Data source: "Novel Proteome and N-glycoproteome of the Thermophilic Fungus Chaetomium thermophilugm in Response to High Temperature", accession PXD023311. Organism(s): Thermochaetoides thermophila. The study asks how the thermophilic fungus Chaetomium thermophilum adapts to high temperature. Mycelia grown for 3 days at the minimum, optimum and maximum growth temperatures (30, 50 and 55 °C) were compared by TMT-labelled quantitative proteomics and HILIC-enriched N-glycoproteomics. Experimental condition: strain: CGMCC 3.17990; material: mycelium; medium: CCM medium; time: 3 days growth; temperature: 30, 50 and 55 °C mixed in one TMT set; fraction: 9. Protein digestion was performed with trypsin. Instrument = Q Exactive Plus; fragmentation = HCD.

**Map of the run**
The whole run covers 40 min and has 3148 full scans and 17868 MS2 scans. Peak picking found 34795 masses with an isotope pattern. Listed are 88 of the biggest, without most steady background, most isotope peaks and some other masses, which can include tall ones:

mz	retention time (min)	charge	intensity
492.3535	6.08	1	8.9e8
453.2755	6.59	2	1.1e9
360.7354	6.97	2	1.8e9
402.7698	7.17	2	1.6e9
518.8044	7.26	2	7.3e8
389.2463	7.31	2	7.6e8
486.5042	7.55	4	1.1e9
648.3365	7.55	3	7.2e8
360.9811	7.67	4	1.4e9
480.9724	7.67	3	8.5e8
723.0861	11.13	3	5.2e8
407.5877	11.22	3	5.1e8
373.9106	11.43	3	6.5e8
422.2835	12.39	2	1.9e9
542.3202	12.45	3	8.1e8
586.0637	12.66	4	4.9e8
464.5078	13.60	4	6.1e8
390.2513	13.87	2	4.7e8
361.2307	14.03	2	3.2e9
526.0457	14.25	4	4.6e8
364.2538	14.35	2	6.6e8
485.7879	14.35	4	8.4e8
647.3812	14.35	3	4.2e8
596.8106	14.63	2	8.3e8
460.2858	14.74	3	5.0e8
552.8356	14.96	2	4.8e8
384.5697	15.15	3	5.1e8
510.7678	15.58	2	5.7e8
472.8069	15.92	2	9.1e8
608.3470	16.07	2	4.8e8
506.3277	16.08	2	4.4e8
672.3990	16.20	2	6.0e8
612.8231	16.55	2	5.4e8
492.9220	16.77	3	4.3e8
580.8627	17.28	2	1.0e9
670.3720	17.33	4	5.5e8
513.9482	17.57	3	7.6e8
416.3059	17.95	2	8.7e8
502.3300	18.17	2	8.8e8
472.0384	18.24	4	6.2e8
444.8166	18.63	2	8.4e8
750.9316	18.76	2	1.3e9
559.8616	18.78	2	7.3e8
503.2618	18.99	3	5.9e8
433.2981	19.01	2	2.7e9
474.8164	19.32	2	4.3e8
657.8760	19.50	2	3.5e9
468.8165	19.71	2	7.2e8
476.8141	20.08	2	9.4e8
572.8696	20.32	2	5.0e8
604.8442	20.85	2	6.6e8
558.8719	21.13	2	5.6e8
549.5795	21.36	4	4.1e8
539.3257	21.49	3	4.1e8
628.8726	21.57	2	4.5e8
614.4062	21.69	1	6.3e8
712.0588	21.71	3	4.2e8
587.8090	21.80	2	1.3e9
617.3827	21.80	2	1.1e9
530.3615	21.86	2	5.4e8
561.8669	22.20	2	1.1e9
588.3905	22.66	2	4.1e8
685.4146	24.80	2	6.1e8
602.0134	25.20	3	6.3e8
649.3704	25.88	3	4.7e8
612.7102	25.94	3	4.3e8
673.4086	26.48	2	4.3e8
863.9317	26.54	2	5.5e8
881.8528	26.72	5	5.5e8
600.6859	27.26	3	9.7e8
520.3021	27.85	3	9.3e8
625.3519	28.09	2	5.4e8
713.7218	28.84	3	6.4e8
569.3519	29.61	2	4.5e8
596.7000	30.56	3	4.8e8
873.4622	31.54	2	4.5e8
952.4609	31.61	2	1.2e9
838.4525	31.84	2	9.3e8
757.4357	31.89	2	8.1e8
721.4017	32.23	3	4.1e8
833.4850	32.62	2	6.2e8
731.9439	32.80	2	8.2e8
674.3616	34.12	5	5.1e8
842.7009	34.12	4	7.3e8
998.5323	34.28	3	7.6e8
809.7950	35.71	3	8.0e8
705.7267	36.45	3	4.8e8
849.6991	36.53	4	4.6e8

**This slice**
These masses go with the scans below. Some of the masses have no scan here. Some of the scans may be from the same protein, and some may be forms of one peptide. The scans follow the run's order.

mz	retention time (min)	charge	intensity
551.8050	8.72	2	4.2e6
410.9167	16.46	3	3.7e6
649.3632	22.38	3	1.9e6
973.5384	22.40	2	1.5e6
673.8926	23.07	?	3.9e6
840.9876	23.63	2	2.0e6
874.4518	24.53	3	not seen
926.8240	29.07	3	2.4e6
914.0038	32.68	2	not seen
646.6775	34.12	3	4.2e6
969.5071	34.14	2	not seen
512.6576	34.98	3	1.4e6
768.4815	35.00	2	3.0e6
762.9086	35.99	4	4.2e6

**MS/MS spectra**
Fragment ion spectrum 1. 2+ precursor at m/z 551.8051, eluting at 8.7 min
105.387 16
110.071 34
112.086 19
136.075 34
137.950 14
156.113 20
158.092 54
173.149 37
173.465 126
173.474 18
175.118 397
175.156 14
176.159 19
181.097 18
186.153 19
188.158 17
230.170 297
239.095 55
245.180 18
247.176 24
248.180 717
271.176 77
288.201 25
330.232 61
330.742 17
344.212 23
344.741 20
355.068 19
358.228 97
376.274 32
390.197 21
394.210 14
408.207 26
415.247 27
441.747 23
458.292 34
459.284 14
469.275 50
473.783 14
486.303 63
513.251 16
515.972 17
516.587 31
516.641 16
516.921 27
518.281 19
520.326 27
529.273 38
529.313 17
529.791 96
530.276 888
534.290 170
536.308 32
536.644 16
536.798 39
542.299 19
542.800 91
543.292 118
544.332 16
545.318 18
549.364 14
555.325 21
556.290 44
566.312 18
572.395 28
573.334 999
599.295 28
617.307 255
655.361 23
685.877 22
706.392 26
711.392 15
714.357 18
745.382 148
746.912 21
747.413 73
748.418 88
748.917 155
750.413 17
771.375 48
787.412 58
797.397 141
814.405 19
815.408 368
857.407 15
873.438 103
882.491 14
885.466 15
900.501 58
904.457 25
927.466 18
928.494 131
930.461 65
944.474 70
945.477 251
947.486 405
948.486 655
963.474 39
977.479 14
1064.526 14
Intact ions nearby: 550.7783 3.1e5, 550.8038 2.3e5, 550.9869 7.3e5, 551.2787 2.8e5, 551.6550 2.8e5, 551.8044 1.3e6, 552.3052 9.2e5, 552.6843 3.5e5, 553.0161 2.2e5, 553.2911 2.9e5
Suggested sequence: [TMT6plex]-QGDSPTIR
P(correct): 99%
Close rivals: none close
Interpreted peaks: y1 175.118, y2 288.201, y4 486.303, y5 573.334, y7 745.382, b1 358.228, b2 415.247, b3 530.276, b4 617.307, b5 714.357, b6 815.408, b7 928.494, y1-17 158.092, y2-17 271.176, y4-17 469.275, y5-18 555.325, b3-17 513.251, b4-18 599.295, b6-18 797.397, a1 330.232, a6 787.412, a7 900.501, precursor-18^2 542.800, precursor-17^2 543.292, R-17 immonium 112.086, tag ion 230.170
Probable co-eluting peptide: [TMT6plex]-K[TMT6plex]TPC[Carbamidomethyl]GEGSK[TMT6plex] (3+, m/z 550.99): y1 376.274, y3 520.326, y5 706.392, y7 963.474, y8 1064.526

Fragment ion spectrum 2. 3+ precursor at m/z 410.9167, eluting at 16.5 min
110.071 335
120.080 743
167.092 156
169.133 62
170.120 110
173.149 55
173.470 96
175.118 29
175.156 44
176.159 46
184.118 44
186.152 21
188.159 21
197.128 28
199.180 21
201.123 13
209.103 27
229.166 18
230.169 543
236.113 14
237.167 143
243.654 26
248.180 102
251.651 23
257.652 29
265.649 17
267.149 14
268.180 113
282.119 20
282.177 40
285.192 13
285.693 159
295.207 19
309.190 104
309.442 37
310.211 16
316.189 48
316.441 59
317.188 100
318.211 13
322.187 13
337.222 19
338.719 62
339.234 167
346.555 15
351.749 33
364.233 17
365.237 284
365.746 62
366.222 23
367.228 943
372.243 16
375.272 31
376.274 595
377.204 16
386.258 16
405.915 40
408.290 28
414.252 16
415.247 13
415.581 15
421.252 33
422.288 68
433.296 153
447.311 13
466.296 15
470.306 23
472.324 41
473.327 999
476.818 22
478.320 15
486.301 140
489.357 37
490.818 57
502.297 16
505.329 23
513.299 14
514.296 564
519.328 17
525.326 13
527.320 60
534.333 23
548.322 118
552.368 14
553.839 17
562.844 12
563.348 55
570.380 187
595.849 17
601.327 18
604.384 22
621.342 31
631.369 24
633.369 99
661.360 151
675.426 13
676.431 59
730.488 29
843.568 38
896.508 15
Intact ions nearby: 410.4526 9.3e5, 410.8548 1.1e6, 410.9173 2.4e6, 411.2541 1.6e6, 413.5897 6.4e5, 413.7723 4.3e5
Suggested sequence: not identified

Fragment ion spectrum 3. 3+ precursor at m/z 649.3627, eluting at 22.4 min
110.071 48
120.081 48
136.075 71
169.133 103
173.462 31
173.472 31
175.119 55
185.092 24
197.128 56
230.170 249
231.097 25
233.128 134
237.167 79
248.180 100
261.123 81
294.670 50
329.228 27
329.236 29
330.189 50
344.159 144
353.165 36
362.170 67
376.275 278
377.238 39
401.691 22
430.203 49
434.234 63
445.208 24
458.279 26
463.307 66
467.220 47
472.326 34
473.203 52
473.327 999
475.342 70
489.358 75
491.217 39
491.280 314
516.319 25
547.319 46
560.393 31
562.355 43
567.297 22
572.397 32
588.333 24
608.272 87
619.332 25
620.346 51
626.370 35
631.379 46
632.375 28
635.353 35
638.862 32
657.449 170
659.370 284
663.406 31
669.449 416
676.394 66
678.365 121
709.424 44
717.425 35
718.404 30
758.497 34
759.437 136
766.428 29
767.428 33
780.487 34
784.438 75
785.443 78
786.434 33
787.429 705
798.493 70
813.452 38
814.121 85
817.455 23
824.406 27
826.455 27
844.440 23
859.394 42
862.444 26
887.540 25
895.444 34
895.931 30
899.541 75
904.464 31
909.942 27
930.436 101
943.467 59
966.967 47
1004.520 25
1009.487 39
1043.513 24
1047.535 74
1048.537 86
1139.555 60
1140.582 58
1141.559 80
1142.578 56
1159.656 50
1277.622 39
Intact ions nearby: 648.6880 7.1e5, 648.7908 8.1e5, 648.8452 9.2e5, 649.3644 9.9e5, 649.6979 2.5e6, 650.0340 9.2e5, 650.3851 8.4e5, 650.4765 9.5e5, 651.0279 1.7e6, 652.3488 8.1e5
Suggested sequence: [TMT6plex]-FNPAQPYTEPVPK[TMT6plex]
P(correct): 99%
Close rivals: none close
Interpreted peaks: y1 376.275, y2 473.327, y2^2 237.167, y3 572.397, y4 669.449, y5 798.493, y6 899.541, y8 1159.656, b1 377.238, b2 491.280, b3 588.333, b4 659.370, b5 787.429, b7 1047.535, y5-18 780.487, y9-18^2 635.353, a4 631.379, a5 759.437, PV-28 internal 169.133, PV internal 197.128, TE internal 231.097, PY-28 internal 233.128, PY internal 261.123, PYT-18 internal 344.159, PYT internal 362.170, F immonium 120.081, Y immonium 136.075, tag ion 230.170, b7 13C 1048.537

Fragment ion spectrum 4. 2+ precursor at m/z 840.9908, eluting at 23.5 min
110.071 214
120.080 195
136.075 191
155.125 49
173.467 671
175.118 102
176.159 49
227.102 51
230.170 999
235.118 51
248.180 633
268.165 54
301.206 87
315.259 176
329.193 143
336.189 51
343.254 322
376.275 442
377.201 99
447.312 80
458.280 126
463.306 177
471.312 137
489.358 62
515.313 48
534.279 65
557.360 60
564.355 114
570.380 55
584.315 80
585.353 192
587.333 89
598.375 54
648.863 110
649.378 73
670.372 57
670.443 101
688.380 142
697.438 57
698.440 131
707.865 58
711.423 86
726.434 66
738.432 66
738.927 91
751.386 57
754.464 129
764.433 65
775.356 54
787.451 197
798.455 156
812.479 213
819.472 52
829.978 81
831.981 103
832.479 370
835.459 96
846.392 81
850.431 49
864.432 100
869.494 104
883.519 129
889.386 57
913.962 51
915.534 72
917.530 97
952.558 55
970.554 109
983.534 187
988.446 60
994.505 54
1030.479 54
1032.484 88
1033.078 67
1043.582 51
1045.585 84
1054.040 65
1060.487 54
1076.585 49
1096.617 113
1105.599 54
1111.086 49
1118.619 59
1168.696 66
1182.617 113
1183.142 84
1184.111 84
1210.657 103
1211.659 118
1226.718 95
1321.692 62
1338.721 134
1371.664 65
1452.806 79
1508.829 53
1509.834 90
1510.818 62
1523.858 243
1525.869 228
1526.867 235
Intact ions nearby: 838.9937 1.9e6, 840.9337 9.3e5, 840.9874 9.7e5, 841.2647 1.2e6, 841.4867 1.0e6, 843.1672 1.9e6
Suggested sequence: [TMT6plex]-LQNLNASFTSK[TMT6plex]
P(correct): 90%
Close rivals: none close
Interpreted peaks: y1 376.275, y2 463.306, y3 564.355, y4 711.423, y5 798.455, y6 869.494, y7 983.534, y8 1096.617, y9 1210.657, y10 1338.721, b1 343.254, b2 471.312, b3 585.353, b4 698.440, b5 812.479, b6 883.519, b7 970.554, y10-17 1321.692, a1 315.259, a3 557.360, a4 670.443, precursor-18^2 831.981, precursor-17^2 832.479, F immonium 120.080, tag ion 230.170, y9 13C 1211.659

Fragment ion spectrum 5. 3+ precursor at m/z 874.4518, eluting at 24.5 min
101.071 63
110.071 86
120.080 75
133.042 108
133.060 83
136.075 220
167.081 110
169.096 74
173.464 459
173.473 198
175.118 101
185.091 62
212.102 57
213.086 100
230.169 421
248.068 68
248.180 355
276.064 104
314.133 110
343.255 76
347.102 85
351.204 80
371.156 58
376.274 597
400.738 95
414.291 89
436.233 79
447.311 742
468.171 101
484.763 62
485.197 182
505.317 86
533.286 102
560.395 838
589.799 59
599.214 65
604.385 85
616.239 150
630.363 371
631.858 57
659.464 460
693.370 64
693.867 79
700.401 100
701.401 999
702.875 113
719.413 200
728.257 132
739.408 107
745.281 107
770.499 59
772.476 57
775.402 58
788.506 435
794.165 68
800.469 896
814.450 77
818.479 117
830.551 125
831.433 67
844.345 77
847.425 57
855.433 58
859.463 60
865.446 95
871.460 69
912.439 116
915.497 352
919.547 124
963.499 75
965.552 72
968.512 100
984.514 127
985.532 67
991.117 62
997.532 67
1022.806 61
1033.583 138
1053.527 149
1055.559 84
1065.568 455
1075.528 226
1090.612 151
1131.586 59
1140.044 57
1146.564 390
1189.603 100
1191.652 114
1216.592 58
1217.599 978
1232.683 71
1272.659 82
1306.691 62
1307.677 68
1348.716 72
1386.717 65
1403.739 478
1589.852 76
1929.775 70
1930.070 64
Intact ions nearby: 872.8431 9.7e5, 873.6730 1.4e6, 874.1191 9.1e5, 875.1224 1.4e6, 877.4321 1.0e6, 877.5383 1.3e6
Suggested sequence: [TMT6plex]-IASEAVN[Deamidated]C[Carbamidomethyl]AAPDTGNMEVLAK[TMT6plex] via the M+1 peak
P(correct): 90%
Close rivals: none close
Interpreted peaks: y1 376.274, y2 447.311, y3 560.395, y4 659.464, y5 788.506, y6 919.547, y7 1033.583, y8 1090.612, y9 1191.652, y10 1306.691, y11 1403.739, b1 343.255, b2 414.291, b4 630.363, b5 701.401, b6 800.469, b7 915.497, b8 1075.528, b9 1146.564, b10 1217.599, y5-18 770.499, y11-17 1386.717, y11-18^2 693.370, a6 772.476, a10 1189.603, AP internal 169.096, PD-28 internal 185.091, PD internal 213.086, N[Deamidated]C[Carbamidomethyl]-28 internal 248.068, N[Deamidated]C[Carbamidomethyl] internal 276.064, PDT internal 314.133, N[Deamidated]C[Carbamidomethyl]A internal 347.102, PDTG internal 371.156, PDTGN internal 485.197, PDTGNM internal 616.239, C(cam) immonium 133.042, tag ion 230.169, y11-18^2 13C 693.867

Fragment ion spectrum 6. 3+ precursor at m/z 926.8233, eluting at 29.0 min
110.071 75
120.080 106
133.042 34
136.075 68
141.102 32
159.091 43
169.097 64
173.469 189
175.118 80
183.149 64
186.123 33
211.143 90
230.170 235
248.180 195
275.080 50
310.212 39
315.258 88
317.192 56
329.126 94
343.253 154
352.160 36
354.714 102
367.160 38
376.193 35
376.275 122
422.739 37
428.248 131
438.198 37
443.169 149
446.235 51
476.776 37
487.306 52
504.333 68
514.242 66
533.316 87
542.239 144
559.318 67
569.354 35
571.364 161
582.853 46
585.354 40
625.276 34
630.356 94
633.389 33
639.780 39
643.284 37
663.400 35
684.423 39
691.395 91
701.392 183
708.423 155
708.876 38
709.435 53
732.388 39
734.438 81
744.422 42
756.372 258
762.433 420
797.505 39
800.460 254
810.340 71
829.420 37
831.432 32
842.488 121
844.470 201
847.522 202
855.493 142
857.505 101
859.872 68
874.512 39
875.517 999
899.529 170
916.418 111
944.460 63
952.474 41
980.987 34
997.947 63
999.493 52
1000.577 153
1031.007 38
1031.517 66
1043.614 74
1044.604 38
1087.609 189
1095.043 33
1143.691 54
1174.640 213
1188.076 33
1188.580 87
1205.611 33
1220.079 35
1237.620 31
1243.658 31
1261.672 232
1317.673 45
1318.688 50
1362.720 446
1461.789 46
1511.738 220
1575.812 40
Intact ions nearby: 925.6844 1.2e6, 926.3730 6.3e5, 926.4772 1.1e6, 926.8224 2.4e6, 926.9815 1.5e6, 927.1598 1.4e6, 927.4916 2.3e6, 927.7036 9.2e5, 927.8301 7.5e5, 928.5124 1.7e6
Suggested sequence: unassigned

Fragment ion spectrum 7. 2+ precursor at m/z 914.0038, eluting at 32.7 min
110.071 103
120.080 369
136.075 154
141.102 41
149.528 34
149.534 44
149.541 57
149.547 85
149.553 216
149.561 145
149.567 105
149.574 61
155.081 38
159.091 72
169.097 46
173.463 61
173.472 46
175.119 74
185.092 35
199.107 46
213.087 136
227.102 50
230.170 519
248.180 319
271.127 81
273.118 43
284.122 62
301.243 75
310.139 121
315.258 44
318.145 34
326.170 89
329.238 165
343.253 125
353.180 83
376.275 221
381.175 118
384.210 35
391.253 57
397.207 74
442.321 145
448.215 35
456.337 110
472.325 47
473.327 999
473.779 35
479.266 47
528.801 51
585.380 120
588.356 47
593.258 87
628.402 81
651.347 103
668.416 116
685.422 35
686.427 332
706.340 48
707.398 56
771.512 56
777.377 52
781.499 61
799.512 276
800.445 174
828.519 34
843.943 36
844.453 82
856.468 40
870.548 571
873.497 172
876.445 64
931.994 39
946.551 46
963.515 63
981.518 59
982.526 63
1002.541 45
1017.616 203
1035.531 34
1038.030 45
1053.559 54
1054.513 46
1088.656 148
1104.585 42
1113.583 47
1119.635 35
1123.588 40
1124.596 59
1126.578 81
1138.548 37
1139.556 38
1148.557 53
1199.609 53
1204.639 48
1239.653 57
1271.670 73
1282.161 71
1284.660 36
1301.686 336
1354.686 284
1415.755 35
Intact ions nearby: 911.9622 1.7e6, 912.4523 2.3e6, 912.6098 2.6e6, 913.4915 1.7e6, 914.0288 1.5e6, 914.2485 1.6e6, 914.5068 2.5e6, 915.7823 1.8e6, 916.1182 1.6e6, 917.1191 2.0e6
Suggested sequence: [TMT6plex]-VLWGDYYLDPK[TMT6plex]
P(correct): 99%
Close rivals: none close
Interpreted peaks: y1 376.275, y2 473.327, y3 588.356, y8 1199.609, b1 329.238, b2 442.321, b3 628.402, b4 685.422, b5 800.445, b6 963.515, b7 1126.578, b8 1239.653, b9 1354.686, a1 301.243, LDP internal 326.170, Y immonium 136.075, W immonium 159.091, tag ion 230.170

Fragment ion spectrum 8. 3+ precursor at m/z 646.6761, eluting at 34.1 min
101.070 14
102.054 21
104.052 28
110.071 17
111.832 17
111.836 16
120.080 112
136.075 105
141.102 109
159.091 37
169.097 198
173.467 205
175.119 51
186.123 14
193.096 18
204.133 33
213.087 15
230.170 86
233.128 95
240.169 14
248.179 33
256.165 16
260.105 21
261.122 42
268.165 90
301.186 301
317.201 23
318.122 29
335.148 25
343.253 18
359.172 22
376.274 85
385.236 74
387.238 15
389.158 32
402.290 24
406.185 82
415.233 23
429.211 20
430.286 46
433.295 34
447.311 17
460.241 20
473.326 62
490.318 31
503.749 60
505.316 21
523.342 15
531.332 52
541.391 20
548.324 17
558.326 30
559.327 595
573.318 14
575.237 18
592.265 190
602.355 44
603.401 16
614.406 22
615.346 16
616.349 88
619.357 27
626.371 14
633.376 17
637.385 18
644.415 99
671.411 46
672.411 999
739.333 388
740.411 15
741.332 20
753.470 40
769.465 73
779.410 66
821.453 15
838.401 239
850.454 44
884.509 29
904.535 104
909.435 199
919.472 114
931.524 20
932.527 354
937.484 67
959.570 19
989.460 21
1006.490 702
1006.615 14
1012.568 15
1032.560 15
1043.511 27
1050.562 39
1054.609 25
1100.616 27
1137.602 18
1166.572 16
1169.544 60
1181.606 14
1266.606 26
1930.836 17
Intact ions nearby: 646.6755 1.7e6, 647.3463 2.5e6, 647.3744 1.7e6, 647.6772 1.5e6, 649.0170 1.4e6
Suggested sequence: [TMT6plex]-SIEIPYPAVFWAC[Carbamidomethyl]R
P(correct): 99%
Close rivals: none close
Interpreted peaks: y1 175.119, y2 335.148, y3 406.185, y4 592.265, y5 739.333, y6 838.401, y7 909.435, y8 1006.490, y8^2 503.749, y9 1169.544, y10 1266.606, b1 317.201, b2 430.286, b3 559.327, b4 672.411, b5 769.465, b6 932.527, b8 1100.616, y2-17 318.122, y3-17 389.158, y4-17 575.237, y8-17 989.460, a2 402.290, a3 531.332, a4 644.415, a6 904.535, PA-28 internal 141.102, PA internal 169.097, PY-28 internal 233.128, PY internal 261.122, PAV internal 268.165, PAVF internal 415.233, PYPA internal 429.211, E immonium 102.054, F immonium 120.080, Y immonium 136.075, W immonium 159.091, tag ion 230.170

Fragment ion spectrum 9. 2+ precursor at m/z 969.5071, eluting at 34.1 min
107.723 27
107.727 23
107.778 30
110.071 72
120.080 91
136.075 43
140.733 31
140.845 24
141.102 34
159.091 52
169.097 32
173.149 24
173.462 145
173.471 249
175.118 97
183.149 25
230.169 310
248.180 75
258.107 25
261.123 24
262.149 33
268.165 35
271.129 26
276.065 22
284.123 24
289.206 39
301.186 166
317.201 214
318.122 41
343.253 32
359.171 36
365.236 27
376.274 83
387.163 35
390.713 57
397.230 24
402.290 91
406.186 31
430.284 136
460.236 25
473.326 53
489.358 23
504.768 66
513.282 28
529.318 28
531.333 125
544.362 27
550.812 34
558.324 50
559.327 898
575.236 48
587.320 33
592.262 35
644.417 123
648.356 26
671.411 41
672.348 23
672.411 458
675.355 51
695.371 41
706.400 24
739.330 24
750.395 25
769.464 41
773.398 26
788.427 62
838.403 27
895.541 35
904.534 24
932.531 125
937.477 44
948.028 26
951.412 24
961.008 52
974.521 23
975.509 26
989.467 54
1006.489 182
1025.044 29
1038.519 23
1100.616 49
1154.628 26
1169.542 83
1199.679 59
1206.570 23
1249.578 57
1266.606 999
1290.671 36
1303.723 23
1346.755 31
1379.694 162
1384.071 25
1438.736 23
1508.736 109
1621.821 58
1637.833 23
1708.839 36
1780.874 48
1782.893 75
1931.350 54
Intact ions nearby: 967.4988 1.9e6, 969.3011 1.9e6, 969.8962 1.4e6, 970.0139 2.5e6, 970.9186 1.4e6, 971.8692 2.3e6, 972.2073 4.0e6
The same neutral mass as scan 8, in a different charge state and at about the same time. The peaks in common include that scan's y1, y3, y4, y5, y6, y8, y9 and y10.
Suggested sequence: [TMT6plex]-SIEIPYPAVFWAC[Carbamidomethyl]R
P(correct): 99%
Close rivals: none close
Interpreted peaks: y1 175.118, y3 406.186, y4 592.262, y5 739.330, y6 838.403, y8 1006.489, y9 1169.542, y10 1266.606, y11 1379.694, y12 1508.736, y13 1621.821, b1 317.201, b2 430.284, b3 559.327, b4 672.411, b5 769.464, b6 932.531, b8 1100.616, b9 1199.679, b10 1346.755, y2-17 318.122, y4-17 575.236, y8-17 989.467, y10-17 1249.578, a1 289.206, a2 402.290, a3 531.333, a4 644.417, a6 904.534, precursor-17^2 961.008, PA-28 internal 141.102, PA internal 169.097, PY internal 261.123, PAV internal 268.165, PAVFWA internal 672.348, F immonium 120.080, Y immonium 136.075, W immonium 159.091, tag ion 230.169

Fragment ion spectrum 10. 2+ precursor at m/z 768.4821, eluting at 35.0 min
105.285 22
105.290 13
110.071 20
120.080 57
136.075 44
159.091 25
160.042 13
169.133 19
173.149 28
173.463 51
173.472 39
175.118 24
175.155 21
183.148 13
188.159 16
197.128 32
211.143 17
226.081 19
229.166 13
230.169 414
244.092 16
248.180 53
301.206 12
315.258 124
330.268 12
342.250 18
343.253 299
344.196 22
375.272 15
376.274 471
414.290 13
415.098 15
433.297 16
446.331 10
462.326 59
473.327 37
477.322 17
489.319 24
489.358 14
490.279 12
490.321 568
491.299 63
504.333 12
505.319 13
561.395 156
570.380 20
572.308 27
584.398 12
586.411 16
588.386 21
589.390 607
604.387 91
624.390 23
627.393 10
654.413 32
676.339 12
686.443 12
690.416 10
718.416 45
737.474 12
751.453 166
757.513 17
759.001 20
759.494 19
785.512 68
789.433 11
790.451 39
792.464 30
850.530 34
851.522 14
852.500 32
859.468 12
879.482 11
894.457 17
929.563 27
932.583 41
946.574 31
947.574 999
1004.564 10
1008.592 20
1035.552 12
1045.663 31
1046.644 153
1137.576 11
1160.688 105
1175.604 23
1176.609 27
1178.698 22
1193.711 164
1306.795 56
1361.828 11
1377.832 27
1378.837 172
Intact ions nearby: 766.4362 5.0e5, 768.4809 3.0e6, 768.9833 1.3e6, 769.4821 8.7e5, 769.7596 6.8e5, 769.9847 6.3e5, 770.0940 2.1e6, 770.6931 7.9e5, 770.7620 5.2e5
Suggested sequence: [TMT6plex]-LFVPVFLDK[TMT6plex]
P(correct): 99%
Close rivals: none close
Interpreted peaks: y1 376.274, y2 491.299, y3 604.387, y4 751.453, y6 947.574, y7 1046.644, y8 1193.711, b1 343.253, b2 490.321, b3 589.390, b4 686.443, b5 785.512, b6 932.583, b7 1045.663, b8 1160.688, y6-18 929.563, a1 315.258, a2 462.326, a3 561.395, a5 757.513, VP-28 internal 169.133, VP internal 197.128, FVP internal 344.196, PVFLD internal 572.308, F immonium 120.080, tag ion 230.169

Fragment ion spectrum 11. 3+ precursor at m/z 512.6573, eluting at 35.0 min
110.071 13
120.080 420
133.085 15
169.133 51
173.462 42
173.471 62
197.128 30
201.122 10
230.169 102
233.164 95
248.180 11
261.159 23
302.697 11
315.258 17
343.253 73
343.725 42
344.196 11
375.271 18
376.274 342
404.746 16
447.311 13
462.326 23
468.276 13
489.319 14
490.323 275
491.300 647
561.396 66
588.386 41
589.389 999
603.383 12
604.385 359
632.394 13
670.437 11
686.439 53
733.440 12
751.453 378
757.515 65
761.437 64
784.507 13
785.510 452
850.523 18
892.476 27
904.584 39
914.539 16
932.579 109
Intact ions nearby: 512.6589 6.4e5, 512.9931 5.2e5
The same neutral mass as scan 10, in a different charge state and at about the same time. Shared peaks include scan 10's b3, b4, b5, b6, y1, y2, y3 and y4.
Suggested sequence: [TMT6plex]-LFVPVFLDK[TMT6plex]
P(correct): 99%
Close rivals: none close
Interpreted peaks: y1 376.274, y2 491.300, y3 604.385, y3^2 302.697, y4 751.453, y5 850.523, b1 343.253, b2 490.323, b3 589.389, b4 686.439, b5 785.510, b6 932.579, y4-18 733.440, a1 315.258, a2 462.326, a3 561.396, a5 757.515, a6 904.584, VP-28 internal 169.133, VP internal 197.128, FL-28 internal 233.164, FL internal 261.159, FVP internal 344.196, F immonium 120.080, tag ion 230.169

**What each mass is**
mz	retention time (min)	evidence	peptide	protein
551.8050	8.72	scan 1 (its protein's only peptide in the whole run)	[TMT6plex]-QGDSPTIR	chitinase (G0S0M3) (rests on one peptide)
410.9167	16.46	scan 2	unassigned	-
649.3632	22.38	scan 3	[TMT6plex]-FNPAQPYTEPVPK[TMT6plex]	Ribosome assembly protein 1 (G0S6U8)
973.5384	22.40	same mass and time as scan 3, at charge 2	[TMT6plex]-FNPAQPYTEPVPK[TMT6plex]	Ribosome assembly protein 1 (G0S6U8)
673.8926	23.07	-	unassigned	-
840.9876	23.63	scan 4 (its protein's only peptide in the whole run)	[TMT6plex]-LQNLNASFTSK[TMT6plex]	Conserved oligomeric Golgi complex subunit 4 (G0SCB4) (rests on one peptide)
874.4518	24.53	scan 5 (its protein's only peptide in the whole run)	[TMT6plex]-IASEAVN[Deamidated]C[Carbamidomethyl]AAPDTGNMEVLAK[TMT6plex] via the M+1 peak	Dehydrogenase-like protein (G0S7S4) (rests on one peptide)
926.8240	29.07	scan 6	unassigned	-
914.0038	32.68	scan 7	[TMT6plex]-VLWGDYYLDPK[TMT6plex]	Ribosome assembly protein 1 (G0S6U8)
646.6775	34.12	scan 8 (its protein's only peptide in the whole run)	[TMT6plex]-SIEIPYPAVFWAC[Carbamidomethyl]R	Protein PBN1 (G0S4G7) (rests on one peptide)
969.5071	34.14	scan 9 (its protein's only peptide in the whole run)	[TMT6plex]-SIEIPYPAVFWAC[Carbamidomethyl]R	Protein PBN1 (G0S4G7) (rests on one peptide)
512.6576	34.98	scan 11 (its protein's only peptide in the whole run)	[TMT6plex]-LFVPVFLDK[TMT6plex]	Tyrosine specific protein phosphatases domain-containing protein (G0S0V5) (rests on one peptide)
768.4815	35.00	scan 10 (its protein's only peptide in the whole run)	[TMT6plex]-LFVPVFLDK[TMT6plex]	Tyrosine specific protein phosphatases domain-containing protein (G0S0V5) (rests on one peptide)
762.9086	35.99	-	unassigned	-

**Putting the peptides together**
- Scans 3 and 7: 2 peptides of Ribosome assembly protein 1 (CTHT_0026940, G0S6U8, Chaetomium thermophilum). These scans cover residues 283-293 and 536-548 of its 1090 residues.